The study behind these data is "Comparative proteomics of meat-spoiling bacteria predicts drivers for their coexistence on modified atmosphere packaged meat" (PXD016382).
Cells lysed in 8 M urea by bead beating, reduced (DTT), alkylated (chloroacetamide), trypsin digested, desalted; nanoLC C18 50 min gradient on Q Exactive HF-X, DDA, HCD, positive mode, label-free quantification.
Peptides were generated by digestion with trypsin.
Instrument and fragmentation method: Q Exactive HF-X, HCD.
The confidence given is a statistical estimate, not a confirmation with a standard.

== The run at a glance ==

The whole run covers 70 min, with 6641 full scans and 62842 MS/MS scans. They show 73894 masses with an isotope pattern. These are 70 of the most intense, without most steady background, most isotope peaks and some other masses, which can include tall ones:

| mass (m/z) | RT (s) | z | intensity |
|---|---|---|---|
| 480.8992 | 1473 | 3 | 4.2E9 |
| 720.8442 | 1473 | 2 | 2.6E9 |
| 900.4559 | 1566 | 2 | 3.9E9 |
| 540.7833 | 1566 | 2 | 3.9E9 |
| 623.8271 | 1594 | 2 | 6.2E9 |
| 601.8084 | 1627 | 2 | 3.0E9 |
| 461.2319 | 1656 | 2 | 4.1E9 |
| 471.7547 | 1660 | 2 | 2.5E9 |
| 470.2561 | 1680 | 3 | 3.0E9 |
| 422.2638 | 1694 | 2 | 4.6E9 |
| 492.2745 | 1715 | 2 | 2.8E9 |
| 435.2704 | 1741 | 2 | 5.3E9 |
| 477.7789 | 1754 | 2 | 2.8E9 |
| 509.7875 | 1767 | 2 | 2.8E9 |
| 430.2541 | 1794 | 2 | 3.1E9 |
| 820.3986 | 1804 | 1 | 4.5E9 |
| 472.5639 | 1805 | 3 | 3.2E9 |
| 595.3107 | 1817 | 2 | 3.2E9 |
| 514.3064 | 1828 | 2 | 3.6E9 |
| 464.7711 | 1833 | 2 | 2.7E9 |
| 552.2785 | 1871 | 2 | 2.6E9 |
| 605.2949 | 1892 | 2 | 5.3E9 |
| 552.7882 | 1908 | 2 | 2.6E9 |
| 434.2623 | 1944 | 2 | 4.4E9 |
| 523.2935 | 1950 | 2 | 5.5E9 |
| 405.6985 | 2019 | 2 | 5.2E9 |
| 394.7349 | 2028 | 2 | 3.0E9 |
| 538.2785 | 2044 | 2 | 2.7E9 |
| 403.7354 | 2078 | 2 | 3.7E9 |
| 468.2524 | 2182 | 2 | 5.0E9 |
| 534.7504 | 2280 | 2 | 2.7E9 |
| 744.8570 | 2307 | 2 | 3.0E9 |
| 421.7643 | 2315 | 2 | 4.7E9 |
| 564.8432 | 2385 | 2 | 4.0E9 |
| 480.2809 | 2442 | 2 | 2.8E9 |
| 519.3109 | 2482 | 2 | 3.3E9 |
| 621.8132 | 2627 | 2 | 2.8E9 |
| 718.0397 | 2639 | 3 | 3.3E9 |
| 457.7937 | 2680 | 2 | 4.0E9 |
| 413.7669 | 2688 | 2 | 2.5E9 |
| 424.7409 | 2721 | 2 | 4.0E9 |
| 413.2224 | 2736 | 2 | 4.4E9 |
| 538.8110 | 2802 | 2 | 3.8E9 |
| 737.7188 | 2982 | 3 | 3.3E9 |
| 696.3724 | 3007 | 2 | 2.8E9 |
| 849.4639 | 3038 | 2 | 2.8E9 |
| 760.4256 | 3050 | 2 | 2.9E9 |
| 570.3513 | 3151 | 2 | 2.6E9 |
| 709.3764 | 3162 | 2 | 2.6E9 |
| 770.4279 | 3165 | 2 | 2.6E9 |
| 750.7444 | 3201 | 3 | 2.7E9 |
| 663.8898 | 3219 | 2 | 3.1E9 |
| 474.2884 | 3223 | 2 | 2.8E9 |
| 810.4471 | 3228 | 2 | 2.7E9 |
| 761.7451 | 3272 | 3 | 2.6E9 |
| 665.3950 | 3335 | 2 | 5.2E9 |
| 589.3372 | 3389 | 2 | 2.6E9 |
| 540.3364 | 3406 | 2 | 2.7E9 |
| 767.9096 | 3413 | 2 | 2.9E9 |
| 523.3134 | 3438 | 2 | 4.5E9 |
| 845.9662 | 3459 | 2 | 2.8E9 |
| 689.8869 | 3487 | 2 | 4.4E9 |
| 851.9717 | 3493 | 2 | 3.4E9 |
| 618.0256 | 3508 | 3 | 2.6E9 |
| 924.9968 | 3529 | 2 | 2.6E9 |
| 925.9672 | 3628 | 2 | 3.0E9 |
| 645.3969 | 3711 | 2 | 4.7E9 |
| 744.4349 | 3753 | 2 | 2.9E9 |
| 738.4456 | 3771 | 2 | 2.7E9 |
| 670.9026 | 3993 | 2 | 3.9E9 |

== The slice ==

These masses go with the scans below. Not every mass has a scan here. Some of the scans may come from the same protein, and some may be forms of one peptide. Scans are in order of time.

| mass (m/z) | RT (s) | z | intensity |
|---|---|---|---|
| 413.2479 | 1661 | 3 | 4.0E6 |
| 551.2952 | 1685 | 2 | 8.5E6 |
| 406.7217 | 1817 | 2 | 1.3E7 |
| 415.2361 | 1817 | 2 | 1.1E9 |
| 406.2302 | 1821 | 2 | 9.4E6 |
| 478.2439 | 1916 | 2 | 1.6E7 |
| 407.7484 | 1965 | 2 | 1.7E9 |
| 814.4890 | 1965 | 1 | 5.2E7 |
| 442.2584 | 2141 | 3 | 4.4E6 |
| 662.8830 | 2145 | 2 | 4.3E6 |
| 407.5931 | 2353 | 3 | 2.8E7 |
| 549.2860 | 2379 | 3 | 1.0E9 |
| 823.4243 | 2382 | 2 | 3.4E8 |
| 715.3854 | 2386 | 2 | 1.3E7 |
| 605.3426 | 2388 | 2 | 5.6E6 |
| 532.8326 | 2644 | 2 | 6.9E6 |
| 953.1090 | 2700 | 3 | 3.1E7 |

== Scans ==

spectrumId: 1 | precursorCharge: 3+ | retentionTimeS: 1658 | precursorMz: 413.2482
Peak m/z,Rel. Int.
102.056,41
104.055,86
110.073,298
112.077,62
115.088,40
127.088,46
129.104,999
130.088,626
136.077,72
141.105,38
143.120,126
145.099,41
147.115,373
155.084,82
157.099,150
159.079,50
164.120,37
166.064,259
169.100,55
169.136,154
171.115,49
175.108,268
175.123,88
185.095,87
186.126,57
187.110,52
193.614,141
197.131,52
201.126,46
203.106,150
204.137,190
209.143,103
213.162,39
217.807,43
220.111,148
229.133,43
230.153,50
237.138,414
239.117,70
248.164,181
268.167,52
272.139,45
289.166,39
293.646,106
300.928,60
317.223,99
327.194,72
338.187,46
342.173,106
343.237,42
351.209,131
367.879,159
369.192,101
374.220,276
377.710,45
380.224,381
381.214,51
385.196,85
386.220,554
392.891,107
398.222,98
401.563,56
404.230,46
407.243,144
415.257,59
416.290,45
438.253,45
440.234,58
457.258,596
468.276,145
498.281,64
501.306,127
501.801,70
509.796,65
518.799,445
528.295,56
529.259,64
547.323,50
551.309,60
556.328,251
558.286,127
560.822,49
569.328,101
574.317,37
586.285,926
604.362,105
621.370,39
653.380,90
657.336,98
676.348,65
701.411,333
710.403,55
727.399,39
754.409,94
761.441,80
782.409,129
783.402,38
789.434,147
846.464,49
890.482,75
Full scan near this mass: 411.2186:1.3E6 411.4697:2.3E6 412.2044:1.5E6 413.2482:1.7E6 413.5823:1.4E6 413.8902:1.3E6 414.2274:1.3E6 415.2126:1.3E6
Assignments: y1 +K at 147.12 | y2 +G at 204.14 | y3 +I at 317.22 | y4 +V at 416.29 | y6 +GM at 604.36 | y7 +P at 701.41 | y7^2+ at 351.21 | y8^2+ +K at 415.26 | y10^2+ +TA at 501.31 | y11^3+ +H at 380.22 | b2 +VH at 237.14 | b3 +T at 338.19 | y1-18 at 129.10 | y1-17 at 130.09 | y2-18 at 186.13 | y2-17 at 187.11 | y11-18^2+ at 560.82 | a2 at 209.14 | precursor-18^3+ at 407.24 | internal PGMV at 385.20 | internal HTAK at 438.25 | internal PGMVI at 498.28 | imm M at 104.06 | imm H at 110.07
Proposed peptides:
#1 VHTAKPGMVIGK (0.99)

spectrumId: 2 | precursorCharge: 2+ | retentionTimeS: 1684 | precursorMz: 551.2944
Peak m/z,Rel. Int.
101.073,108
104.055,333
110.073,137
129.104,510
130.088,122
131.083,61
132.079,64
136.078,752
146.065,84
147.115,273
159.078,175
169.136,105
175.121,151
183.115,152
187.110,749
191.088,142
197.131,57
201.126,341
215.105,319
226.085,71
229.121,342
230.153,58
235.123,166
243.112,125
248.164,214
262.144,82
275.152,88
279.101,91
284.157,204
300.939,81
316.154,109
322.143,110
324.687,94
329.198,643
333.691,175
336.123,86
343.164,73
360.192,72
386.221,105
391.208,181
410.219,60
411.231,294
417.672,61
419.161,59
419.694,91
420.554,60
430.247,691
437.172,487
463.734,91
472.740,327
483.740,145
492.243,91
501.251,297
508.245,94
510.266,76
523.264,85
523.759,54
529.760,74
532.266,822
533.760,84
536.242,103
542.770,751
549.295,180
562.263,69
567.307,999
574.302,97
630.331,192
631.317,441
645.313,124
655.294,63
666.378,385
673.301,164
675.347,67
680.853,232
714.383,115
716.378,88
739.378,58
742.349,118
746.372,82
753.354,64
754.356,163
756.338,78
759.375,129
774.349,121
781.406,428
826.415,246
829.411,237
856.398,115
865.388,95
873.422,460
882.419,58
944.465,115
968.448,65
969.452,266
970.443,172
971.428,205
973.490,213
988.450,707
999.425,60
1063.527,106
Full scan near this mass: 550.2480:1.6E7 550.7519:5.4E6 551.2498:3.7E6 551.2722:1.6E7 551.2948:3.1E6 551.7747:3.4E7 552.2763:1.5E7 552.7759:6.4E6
Assignments: y1 +R at 175.12 | y4 +AYT at 510.27 | y6 +TQ at 739.38 | y8 +FS at 973.49 | b7 at 826.42 | b5-18 at 574.30 | precursor-17^2+ at 542.77 | imm Q at 101.07 | imm Y at 136.08
Proposed peptides:
#1 KFSTQAYTR (0.65)

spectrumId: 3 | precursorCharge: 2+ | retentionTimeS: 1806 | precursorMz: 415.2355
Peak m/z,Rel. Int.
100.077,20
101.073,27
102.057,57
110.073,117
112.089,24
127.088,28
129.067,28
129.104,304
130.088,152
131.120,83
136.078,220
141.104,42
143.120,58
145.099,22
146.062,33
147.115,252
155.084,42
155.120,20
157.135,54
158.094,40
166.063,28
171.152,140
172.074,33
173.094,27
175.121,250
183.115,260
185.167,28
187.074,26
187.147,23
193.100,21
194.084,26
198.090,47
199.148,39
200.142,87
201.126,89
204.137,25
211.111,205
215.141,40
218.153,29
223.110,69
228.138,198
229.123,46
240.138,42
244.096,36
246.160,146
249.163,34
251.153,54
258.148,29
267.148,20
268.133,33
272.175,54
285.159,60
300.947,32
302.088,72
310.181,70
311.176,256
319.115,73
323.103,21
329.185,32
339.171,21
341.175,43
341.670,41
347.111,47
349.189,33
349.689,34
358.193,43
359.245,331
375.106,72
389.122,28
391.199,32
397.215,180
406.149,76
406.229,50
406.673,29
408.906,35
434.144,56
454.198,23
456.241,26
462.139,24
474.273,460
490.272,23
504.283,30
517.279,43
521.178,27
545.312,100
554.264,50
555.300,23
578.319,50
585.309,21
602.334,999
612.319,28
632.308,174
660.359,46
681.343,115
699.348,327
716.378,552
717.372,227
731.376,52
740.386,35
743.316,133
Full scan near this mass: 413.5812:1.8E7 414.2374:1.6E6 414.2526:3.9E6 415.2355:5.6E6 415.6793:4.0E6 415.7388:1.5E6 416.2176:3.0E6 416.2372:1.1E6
Assignments: y1 +R at 175.12 | y2 +A at 246.16 | y3 +I at 359.25 | y4 +D at 474.27 | y5 +A at 545.31 | y6 +G at 602.33 | y7 +N at 716.38 | b2 +LN at 228.14 | b3 +G at 285.16 | y1-17 at 158.09 | y6-17 at 585.31 | y7-17 at 699.35 | y7-18^2+ at 349.69 | b2-17 at 211.11 | b3-18 at 267.15 | b3-17 at 268.13 | b4-17 at 339.17 | b5-17 at 454.20 | a2 at 200.14 | precursor-18^2+ at 406.23 | internal GA-28 at 101.07 | internal GA at 129.07 | internal NG at 172.07 | internal AD at 187.07 | internal DI-28 at 201.13 | internal DI at 229.12 | internal GAD at 244.10 | imm R-17 at 112.09
Proposed peptides:
#1 LNGADIAR (0.99)

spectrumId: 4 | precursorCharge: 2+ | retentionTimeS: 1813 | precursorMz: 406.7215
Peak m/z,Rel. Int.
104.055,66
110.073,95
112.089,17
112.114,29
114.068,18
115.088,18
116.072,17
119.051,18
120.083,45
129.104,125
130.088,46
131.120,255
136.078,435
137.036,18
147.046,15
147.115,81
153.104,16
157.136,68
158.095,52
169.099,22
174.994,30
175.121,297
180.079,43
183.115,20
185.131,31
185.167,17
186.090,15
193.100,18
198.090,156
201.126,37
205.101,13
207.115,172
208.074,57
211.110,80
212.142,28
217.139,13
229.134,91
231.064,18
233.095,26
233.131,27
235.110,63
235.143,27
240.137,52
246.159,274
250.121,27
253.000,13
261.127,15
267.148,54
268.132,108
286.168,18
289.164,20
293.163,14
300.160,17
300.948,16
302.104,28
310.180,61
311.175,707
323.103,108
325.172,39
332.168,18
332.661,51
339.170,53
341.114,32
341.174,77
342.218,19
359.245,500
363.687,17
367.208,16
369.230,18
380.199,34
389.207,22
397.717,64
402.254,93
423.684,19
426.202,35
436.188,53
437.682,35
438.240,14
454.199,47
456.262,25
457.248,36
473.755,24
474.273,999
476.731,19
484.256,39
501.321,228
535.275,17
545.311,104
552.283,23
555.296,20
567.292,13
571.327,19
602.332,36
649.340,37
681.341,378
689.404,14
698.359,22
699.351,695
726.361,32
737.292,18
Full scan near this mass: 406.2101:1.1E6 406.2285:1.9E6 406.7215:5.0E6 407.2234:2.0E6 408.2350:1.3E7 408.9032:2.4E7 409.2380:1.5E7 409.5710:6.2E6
Relative to scan 3, the neutral mass is about 17.03 Da lighter. Shared peaks include that scan's y1, y2, y3, y4, y5 and y6. Shifted by that mass: that scan's b2 to 211.11, b3 to 268.13, y7 to 699.35.
Assignments: y1 +R at 175.12 | y2 +A at 246.16 | y3 +I at 359.25 | y4 +D at 474.27 | y5 +A at 545.31 | y6 +G at 602.33 | y7 +N[Ammonia-loss] at 699.35 | b2 +LN[Ammonia-loss] at 211.11 | b3 +G at 268.13 | b4 +A at 339.17 | b5 +D at 454.20 | y1-17 at 158.10 | y2-17 at 229.13 | y3-17 at 342.22 | y4-18 at 456.26 | y4-17 at 457.25 | y7-18 at 681.34 | y7-18^2+ at 341.17 | b2-18 at 193.10 | b3-18 at 250.12 | b5-18 at 436.19 | a2 at 183.12 | a3 at 240.14 | a4 at 311.18 | a5 at 426.20 | precursor-18^2+ at 397.72 | internal IA-28 at 157.14 | internal IA at 185.13 | internal ADI at 300.16 | internal N[Ammonia-loss]GAD at 341.11 | imm R-17 at 112.09
Proposed peptides:
#1 LN[Ammonia-loss]GADIAR (0.75)

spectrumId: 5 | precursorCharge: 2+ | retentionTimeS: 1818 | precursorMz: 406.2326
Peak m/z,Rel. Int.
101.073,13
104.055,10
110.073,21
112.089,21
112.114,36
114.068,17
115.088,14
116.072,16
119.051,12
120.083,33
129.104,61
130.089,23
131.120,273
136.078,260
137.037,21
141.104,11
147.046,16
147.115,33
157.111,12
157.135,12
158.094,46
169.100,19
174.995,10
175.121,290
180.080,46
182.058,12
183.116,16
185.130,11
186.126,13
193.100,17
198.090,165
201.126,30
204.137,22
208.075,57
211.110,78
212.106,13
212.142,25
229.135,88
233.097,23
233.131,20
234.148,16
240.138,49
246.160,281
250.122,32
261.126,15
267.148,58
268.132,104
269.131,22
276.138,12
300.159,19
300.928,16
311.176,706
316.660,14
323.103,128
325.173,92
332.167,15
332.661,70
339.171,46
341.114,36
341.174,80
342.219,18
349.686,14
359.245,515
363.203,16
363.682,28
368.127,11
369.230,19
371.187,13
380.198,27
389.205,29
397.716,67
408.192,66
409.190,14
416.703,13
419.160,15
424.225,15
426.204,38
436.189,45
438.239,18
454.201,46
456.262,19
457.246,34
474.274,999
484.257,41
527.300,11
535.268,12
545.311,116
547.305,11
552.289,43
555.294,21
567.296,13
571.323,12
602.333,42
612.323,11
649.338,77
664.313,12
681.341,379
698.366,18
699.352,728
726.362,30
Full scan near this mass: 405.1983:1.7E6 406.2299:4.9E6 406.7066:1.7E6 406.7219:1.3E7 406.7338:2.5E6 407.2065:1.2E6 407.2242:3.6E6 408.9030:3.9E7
Assignments: none made
Proposed peptides: not identified

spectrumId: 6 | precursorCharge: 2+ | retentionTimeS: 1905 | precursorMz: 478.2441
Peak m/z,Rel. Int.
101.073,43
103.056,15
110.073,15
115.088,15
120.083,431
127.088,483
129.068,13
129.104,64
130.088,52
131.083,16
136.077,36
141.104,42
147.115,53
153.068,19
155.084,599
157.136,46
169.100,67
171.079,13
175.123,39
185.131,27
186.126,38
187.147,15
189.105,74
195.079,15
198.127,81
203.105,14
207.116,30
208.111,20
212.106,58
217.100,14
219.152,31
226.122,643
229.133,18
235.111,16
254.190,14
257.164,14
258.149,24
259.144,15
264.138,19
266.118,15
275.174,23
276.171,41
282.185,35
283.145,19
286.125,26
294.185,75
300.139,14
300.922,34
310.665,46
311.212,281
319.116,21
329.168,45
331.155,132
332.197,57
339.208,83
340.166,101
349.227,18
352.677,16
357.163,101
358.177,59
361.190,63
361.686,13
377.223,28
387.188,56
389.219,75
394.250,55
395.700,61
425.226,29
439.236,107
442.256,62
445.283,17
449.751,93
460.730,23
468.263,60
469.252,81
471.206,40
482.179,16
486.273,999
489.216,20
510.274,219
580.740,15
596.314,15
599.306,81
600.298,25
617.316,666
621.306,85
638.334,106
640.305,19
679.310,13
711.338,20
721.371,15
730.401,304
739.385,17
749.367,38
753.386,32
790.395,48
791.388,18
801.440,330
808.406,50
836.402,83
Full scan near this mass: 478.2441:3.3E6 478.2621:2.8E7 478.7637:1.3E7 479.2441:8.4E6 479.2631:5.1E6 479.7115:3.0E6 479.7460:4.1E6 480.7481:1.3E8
Assignments: y1 +R at 175.12 | y2 +T at 276.17 | y3 +Y at 439.24 | y4 +A at 510.27 | y5 +Q at 638.33 | y6 +T[Dehydrated] at 721.37 | y6^2+ at 361.19 | y7 +S at 808.41 | b2 +FS at 235.11 | y2-17 at 259.14 | y5-17 at 621.31 | y5-18^2+ at 310.67 | y6-17^2+ at 352.68 | y7-18 at 790.40 | y7-18^2+ at 395.70 | b2-18 at 217.10 | b3-18 at 300.14 | a2 at 207.12 | imm Q at 101.07 | imm F at 120.08 | imm Y at 136.08
Proposed peptides:
#1 FST[Dehydrated]QAYTR (0.65)
#2 FS[Dehydrated]TQAYTR (0.10)

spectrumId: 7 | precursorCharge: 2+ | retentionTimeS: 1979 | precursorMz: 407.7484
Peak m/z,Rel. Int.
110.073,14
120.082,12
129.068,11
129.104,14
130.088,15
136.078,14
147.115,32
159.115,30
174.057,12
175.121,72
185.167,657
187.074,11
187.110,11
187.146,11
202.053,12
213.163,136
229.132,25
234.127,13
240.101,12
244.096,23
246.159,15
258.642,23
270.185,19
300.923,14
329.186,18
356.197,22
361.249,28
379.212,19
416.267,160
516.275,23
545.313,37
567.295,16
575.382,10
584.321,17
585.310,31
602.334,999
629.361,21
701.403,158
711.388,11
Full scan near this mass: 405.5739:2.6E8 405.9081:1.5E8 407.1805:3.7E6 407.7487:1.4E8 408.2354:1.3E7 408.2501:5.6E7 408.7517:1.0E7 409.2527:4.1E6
Assignments: y1 +R at 175.12 | y2 +A at 246.16 | y4 +GI at 416.27 | y5 +E at 545.31 | y6 +G at 602.33 | y7 +V at 701.40 | b2 +LV at 213.16 | b3 +G at 270.19 | y2-17 at 229.13 | y6-18 at 584.32 | y6-17 at 585.31 | a2 at 185.17 | internal GE at 187.07 | internal GEG at 244.10
Proposed peptides:
#1 LVGEGIAR (0.99)

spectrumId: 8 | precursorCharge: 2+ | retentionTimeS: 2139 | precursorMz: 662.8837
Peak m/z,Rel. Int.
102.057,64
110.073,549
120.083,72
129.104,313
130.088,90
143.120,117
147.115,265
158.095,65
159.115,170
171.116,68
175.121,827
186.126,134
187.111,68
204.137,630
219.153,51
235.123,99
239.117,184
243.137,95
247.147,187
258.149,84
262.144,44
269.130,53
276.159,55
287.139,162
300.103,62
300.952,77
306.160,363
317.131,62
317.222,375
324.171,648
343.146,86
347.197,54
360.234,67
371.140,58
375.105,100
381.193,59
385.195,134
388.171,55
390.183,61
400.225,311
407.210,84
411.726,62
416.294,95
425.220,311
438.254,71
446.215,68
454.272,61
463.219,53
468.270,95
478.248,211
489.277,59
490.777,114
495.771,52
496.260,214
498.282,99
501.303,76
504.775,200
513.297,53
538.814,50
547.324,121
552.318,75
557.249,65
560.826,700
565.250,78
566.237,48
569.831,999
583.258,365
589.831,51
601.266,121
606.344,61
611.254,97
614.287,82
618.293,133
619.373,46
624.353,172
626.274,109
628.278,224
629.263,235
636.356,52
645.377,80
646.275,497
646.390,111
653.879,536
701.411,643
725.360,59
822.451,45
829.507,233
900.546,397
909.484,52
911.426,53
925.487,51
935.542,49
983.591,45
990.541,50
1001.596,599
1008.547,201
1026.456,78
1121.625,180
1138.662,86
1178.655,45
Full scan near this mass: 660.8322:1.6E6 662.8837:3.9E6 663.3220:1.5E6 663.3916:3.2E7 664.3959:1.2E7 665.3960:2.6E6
Relative to scan 1, this peptide measures about 87.03 Da heavier. The peaks in common include scan 1's y1, y2, y3, y4, y7 and y10^2+. Moved by the same mass: scan 1's b2 to 324.17 (b3 here), b3 to 425.22 (b4 here).
Assignments: y1 +K at 147.12 | y2 +G at 204.14 | y3 +I at 317.22 | y4 +V at 416.29 | y7 +PGM at 701.41 | y8 +K at 829.51 | y9 +A at 900.55 | y10 +T at 1001.60 | y10^2+ at 501.30 | y11 +H at 1138.66 | y11^2+ at 569.83 | y12^2+ +V at 619.37 | b2 +SV at 187.11 | b3 +H at 324.17 | b4 +T at 425.22 | b5 +A at 496.26 | b6 +K at 624.35 | b9 +PGM at 909.48 | b10 +V at 1008.55 | b10^2+ at 504.78 | b11 +I at 1121.63 | b12 +G at 1178.66 | b12^2+ at 589.83 | y1-18 at 129.10 | y1-17 at 130.09 | y2-18 at 186.13 | y10-18 at 983.59 | y11-18^2+ at 560.83 | b3-18 at 306.16 | b4-18 at 407.21 | b5-18 at 478.25 | b6-18 at 606.34 | b10-18 at 990.54 | b10-18^2+ at 495.77 | b11-18^2+ at 552.32 | a2 at 159.12 | precursor-18^2+ at 653.88 | internal IG-28 at 143.12 | internal IG at 171.12 | internal HT at 239.12 | internal PGMV at 385.20 | internal HTAK at 438.25 | internal PGMVI at 498.28 | imm H at 110.07
Proposed peptides:
#1 SVHTAKPGMVIGK (0.99)

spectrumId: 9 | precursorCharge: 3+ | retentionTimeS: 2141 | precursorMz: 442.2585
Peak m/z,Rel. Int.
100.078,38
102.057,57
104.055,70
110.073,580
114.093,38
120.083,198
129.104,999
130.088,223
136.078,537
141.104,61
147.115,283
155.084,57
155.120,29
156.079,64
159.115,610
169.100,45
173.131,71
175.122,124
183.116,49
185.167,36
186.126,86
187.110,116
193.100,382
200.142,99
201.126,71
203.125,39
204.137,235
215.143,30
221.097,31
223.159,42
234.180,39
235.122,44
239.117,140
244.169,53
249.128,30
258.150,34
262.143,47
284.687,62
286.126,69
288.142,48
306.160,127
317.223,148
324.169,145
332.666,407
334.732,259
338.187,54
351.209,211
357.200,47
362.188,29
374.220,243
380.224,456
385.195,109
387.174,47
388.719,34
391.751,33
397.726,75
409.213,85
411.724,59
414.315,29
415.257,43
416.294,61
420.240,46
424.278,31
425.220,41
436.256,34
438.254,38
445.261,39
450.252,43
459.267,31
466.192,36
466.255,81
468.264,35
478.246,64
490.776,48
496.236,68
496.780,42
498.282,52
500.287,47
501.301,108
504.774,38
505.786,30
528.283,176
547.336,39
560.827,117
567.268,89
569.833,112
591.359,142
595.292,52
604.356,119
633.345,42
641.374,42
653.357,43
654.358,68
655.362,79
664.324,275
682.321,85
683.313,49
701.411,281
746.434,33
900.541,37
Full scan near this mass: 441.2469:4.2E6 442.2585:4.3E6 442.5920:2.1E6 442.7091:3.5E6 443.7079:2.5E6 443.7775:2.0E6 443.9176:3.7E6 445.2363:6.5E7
The same neutral mass as scan 8, in a different charge state and at about the same time. The peaks in common include that scan's y1, y2, y3, y4, y7, y9, y10^2+ and y11^2+.
Assignments: y1 +K at 147.12 | y2 +G at 204.14 | y3 +I at 317.22 | y3^2+ at 159.12 | y4 +V at 416.29 | y5 +M at 547.34 | y6 +G at 604.36 | y7 +P at 701.41 | y7^2+ at 351.21 | y8^2+ +K at 415.26 | y9 +A at 900.54 | y10^2+ +T at 501.30 | y11^2+ +H at 569.83 | y11^3+ at 380.22 | b2 +SV at 187.11 | b3 +H at 324.17 | b4 +T at 425.22 | b10^2+ at 504.77 | y1-18 at 129.10 | y1-17 at 130.09 | y2-18 at 186.13 | y11-18^2+ at 560.83 | b2-18 at 169.10 | b3-18 at 306.16 | b5-18 at 478.25 | precursor-18^3+ at 436.26 | internal PGM at 286.13 | internal GMV at 288.14 | internal VHT at 338.19 | internal PGMV at 385.20 | internal HTAK at 438.25 | internal PGMVI at 498.28 | imm M at 104.06 | imm H at 110.07
Proposed peptides:
#1 SVHTAKPGMVIGK (0.99)

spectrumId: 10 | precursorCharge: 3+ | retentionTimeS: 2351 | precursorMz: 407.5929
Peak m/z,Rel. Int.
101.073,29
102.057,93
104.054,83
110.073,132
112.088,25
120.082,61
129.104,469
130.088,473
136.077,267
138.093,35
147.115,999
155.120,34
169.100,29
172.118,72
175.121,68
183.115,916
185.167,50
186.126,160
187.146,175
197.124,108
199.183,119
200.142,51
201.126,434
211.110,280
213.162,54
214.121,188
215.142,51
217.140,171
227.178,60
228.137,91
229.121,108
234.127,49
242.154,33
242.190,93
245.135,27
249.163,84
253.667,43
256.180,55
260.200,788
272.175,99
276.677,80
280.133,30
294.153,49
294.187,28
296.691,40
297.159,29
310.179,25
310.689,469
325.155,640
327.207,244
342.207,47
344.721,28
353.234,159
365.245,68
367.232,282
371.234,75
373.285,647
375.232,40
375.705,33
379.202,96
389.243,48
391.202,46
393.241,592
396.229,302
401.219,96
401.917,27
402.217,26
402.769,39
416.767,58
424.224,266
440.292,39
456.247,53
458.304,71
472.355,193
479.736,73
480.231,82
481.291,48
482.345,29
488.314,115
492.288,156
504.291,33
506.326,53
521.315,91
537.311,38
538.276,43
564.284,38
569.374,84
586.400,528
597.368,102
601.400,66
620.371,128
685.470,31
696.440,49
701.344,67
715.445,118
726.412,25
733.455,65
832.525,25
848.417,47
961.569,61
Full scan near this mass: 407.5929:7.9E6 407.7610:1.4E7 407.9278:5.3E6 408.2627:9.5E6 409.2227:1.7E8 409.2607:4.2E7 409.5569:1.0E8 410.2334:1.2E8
Assignments: y1 +K at 147.12 | y2 +I at 260.20 | y3 +E at 389.24 | y4 +V at 488.31 | y5 +I at 601.40 | y6 +N at 715.45 | b2 +RV at 256.18 | b3 +H at 393.24 | b3^2+ at 197.12 | b4 +I at 506.33 | b4^2+ at 253.67 | b5 +N at 620.37 | b5^2+ at 310.69 | b6 +I at 733.46 | b6^2+ at 367.23 | b7 +V at 832.53 | b7^2+ at 416.77 | b8 +E at 961.57 | b8^2+ at 481.29 | y1-18 at 129.10 | y1-17 at 130.09 | y2-18 at 242.19 | y3-18 at 371.23 | b2-17^2+ at 120.08 | b3-18 at 375.23 | a3 at 365.25 | precursor-17^3+ at 401.92 | internal NIV at 327.21 | internal IVE at 342.21 | internal INIV at 440.29 | imm E at 102.06 | imm H at 110.07 | imm R-17 at 112.09
Proposed peptides:
#1 RVHINIVEIK (0.99)
Looks chimeric with: EVNVIIK (2+, m/z 407.76): b2 at 229.12 | y3 at 373.29 | y4 at 472.36 | y5 at 586.40 | y6 at 685.47

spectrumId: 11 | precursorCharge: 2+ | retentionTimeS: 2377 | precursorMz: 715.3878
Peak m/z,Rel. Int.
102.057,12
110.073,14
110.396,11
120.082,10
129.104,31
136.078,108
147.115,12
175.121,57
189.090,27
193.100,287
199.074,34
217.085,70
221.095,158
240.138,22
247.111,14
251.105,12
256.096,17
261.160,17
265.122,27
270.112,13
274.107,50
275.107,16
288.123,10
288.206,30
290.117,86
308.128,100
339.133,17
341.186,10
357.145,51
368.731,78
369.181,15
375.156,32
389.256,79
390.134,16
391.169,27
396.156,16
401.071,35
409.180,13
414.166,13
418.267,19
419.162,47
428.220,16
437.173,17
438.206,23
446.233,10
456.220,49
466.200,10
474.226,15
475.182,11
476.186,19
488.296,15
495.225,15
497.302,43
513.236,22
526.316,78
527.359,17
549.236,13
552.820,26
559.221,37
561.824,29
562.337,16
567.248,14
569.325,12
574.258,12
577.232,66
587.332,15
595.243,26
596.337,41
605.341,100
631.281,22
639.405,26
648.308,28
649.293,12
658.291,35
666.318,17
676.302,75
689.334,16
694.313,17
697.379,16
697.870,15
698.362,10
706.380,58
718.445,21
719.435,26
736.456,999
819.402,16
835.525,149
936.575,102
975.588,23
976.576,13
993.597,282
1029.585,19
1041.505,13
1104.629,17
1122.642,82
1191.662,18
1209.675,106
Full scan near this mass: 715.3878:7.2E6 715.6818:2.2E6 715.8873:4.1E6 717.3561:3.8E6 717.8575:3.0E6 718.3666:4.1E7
Assignments: y1 +R at 175.12 | y2 +L at 288.21 | y3 +T at 389.26 | y4 +H at 526.32 | y5 +L at 639.41 | y6 +P at 736.46 | y6^2+ at 368.73 | y7 +V at 835.53 | y7^2+ at 418.27 | y8 +T at 936.58 | y9 +G at 993.60 | y9^2+ at 497.30 | y10 +E at 1122.64 | y10^2+ at 561.82 | y11 +S at 1209.68 | y11^2+ at 605.34 | b2 +GY at 221.10 | b3 +S at 308.13 | b4 +E at 437.17 | b6 +GT at 595.24 | b7 +V at 694.31 | b10 +PLH at 1041.51 | y6-18 at 718.45 | y6-17 at 719.44 | y9-18 at 975.59 | y9-17 at 976.58 | y9-18^2+ at 488.30 | y10-18 at 1104.63 | y10-18^2+ at 552.82 | y11-18 at 1191.66 | y11-18^2+ at 596.34 | b3-18 at 290.12 | b4-18 at 419.16 | b5-18 at 476.19 | b6-18 at 577.23 | b7-18 at 676.30 | a2 at 193.10 | a4 at 409.18 | a6 at 567.25 | a7 at 666.32 | precursor-18^2+ at 706.38 | internal SE-28 at 189.09 | internal SE-18 at 199.07 | internal SE at 217.09 | internal YS at 251.11 | internal SEG-18 at 256.10 | internal EGT-18 at 270.11 | internal SEG at 274.11 | internal EGT at 288.12 | internal SEGT at 375.16 | imm E at 102.06 | imm H at 110.07 | imm Y at 136.08
Proposed peptides:
#1 GYSEGTVPLHTLR (0.99)

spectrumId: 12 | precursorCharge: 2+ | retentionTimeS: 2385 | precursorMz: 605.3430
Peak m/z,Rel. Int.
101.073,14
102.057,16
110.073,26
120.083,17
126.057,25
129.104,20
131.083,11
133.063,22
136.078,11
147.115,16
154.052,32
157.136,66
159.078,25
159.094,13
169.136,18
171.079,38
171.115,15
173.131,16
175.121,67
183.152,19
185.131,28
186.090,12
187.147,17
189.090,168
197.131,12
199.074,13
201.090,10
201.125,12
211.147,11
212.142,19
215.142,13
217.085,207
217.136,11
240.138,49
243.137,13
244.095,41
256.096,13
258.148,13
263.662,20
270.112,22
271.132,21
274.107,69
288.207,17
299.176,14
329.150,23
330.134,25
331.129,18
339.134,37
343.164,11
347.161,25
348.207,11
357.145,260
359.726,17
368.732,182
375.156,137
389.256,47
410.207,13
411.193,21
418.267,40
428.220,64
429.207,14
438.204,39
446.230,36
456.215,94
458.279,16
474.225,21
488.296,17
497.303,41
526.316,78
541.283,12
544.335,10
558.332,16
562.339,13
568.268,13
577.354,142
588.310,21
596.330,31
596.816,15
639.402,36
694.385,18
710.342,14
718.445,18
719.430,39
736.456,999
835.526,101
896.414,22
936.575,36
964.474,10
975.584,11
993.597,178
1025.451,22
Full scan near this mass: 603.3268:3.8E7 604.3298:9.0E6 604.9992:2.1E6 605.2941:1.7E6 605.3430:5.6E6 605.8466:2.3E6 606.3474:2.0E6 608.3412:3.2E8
Relative to scan 11, the neutral mass is about 220.09 Da lighter. The two peak together, so the shorter may have broken off the longer in the ion source. Shared peaks include that scan's y5, y6, y6^2+, y7, y7^2+, y8, y9 and y9^2+. Moved by the same mass: that scan's b4 to 217.09 (b2 here), b6 to 375.16 (b4 here), b7 to 474.23 (b5 here).
Assignments: y1 +R at 175.12 | y2 +L at 288.21 | y3 +T at 389.26 | y4 +H at 526.32 | y5 +L at 639.40 | y6 +P at 736.46 | y6^2+ at 368.73 | y7 +V at 835.53 | y7^2+ at 418.27 | y8 +T at 936.58 | y9 +G at 993.60 | y9^2+ at 497.30 | b2 +SE at 217.09 | b3 +G at 274.11 | b4 +T at 375.16 | b5 +V at 474.23 | y6-18 at 718.45 | y6-17 at 719.43 | y6-18^2+ at 359.73 | y9-18 at 975.58 | y9-18^2+ at 488.30 | b2-18 at 199.07 | b3-18 at 256.10 | b4-18 at 357.15 | b5-18 at 456.22 | a2 at 189.09 | a4 at 347.16 | a5 at 446.23 | precursor-18^2+ at 596.33 | internal GT-28 at 131.08 | internal GT at 159.08 | internal VP-28 at 169.14 | internal TV-28 at 173.13 | internal PL-28 at 183.15 | internal TL-28 at 187.15 | internal VP at 197.13 | internal TV at 201.13 | internal PL at 211.15 | internal TL at 215.14 | internal GTV-18 at 240.14 | internal GTV at 258.15 | internal PLH at 348.21 | internal PLHTL at 562.34 | imm E at 102.06 | imm H at 110.07
Proposed peptides:
#1 SEGTVPLHTLR (0.99)

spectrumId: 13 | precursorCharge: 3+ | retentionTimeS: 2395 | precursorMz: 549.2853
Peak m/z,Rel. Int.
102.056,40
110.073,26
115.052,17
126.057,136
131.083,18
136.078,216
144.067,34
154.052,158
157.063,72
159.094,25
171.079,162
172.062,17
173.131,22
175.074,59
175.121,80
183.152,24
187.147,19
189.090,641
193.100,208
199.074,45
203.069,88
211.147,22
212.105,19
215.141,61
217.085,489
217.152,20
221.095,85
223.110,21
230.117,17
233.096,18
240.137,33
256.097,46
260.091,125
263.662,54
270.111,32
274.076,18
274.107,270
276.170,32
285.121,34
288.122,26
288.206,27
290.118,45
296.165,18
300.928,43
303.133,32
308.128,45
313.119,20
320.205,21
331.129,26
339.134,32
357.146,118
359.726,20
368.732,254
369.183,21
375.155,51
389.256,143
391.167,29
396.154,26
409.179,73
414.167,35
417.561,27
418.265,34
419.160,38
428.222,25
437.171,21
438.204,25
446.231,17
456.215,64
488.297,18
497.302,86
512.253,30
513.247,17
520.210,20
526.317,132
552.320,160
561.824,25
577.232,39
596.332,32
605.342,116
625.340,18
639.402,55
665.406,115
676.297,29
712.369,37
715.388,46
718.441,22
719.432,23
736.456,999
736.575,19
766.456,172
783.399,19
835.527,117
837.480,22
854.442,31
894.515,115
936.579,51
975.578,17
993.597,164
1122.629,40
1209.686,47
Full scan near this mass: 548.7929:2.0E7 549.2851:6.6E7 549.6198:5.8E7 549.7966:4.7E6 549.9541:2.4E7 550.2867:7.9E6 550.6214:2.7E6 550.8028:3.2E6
Compared with scan 11, this peptide measures about 216.07 Da heavier. Recurring here: scan 11's y6^2+, y7, y7^2+, y8, y9, y9^2+, y10^2+ and y11^2+. Shifted by that mass: that scan's b2 to 437.17 (b4 here).
Assignments: y1 +R at 175.12 | y2 +L at 288.21 | y3 +T at 389.26 | y4 +H at 526.32 | y4^2+ at 263.66 | y5 +L at 639.40 | y5^2+ at 320.21 | y6 +P at 736.46 | y6^2+ at 368.73 | y7 +V at 835.53 | y7^2+ at 418.27 | y8 +T at 936.58 | y9 +G at 993.60 | y9^2+ at 497.30 | y10^2+ +E at 561.82 | y11^2+ +S at 605.34 | y13^2+ +GY at 715.39 | b2 +SE at 217.09 | b3 +G at 274.11 | b4 +Y at 437.17 | y6-18 at 718.44 | y6-17 at 719.43 | y6-18^2+ at 359.73 | y9-18 at 975.58 | y9-18^2+ at 488.30 | y11-18^2+ at 596.33 | b2-18 at 199.07 | b3-18 at 256.10 | b4-18 at 419.16 | a2 at 189.09 | a4 at 409.18 | internal PL-28 at 183.15 | internal TL-28 at 187.15 | internal GY-28 at 193.10 | internal PL at 211.15 | internal TL at 215.14 | internal GY at 221.10 | internal EGT-18 at 270.11 | internal EGT at 288.12 | internal GYS-18 at 290.12 | internal GYS at 308.13 | internal SEGT at 375.16 | imm E at 102.06 | imm H at 110.07 | imm Y at 136.08
Proposed peptides:
#1 SEGYSEGTVPLHTLR (0.99)

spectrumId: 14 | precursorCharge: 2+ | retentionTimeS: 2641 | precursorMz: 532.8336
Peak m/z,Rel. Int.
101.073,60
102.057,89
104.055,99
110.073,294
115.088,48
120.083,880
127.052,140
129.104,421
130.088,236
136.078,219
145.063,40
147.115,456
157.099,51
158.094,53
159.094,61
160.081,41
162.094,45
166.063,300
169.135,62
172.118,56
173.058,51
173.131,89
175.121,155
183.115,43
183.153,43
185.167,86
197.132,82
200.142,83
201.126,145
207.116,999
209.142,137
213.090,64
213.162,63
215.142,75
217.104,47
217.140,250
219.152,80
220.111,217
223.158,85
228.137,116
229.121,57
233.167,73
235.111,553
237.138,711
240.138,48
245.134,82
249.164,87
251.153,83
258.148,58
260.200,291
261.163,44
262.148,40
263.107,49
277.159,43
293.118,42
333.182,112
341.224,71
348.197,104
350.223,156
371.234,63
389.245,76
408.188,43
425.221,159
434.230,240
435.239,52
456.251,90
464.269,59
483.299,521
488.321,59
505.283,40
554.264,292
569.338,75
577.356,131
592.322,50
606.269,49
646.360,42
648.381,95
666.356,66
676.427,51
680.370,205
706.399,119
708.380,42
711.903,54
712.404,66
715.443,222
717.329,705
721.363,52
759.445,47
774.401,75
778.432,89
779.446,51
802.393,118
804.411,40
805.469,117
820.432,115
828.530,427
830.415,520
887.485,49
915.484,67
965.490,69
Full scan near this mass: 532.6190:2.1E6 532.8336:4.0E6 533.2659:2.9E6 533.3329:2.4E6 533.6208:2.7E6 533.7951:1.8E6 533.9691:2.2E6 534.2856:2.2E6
Against scan 10, this peptide measures about 156.10 Da lighter. Shared peaks include scan 10's y1, y2, y3 and y6. Moved by the same mass: scan 10's b3 to 237.14 (b2 here), b4 to 350.22 (b3 here), b5 to 464.27 (b4 here), b6 to 577.36 (b5 here), b7 to 676.43 (b6 here).
Assignments: y1 +K at 147.12 | y2 +I at 260.20 | y3 +E at 389.25 | y6 +NIV at 715.44 | y7 +I at 828.53 | y8^2+ +H at 483.30 | b2 +VH at 237.14 | b3 +I at 350.22 | b4 +N at 464.27 | b5 +I at 577.36 | b6 +V at 676.43 | b7 +E at 805.47 | y1-18 at 129.10 | y1-17 at 130.09 | y3-18 at 371.23 | a2 at 209.14 | internal INI at 341.22 | internal NIVE at 456.25 | imm E at 102.06 | imm H at 110.07
Proposed peptides:
#1 VHINIVEIK (0.99)

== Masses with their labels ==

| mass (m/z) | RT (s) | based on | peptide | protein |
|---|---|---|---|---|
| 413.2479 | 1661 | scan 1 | VHTAKPGMVIGK | rpsC |
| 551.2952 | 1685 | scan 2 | KFSTQAYTR (uncertain) | rpsZ, if the peptide is right |
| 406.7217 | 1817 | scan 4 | LN[Ammonia-loss]GADIAR (uncertain) | rpsC, if the peptide is right |
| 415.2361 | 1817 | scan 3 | LNGADIAR | rpsC |
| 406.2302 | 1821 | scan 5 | unknown | - |
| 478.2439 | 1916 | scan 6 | FST[Dehydrated]QAYTR (uncertain) | rpsZ, if the peptide is right |
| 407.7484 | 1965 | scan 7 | LVGEGIAR | rpsC |
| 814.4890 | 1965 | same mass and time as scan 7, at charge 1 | LVGEGIAR | rpsC |
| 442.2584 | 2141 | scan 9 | SVHTAKPGMVIGK | rpsC |
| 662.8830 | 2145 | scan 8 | SVHTAKPGMVIGK | rpsC |
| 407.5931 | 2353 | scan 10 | RVHINIVEIK | rpsC |
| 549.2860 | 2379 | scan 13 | SEGYSEGTVPLHTLR | rpsC |
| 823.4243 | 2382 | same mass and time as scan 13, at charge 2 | SEGYSEGTVPLHTLR | rpsC |
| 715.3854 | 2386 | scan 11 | GYSEGTVPLHTLR | rpsC |
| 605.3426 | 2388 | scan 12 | SEGTVPLHTLR | rpsC |
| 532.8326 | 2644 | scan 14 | VHINIVEIK | rpsC |
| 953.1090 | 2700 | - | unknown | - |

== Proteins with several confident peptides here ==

- Scans 1, 3, 7, 8, 9, 10, 11, 12, 13 and 14: 9 peptides of Small ribosomal subunit protein uS3 (rpsC, A0AAW9JXW7). These scans cover residues 66-78, 97-106, 114-121 and 156-178 of its 218 residues. Scan 4 may belong here too.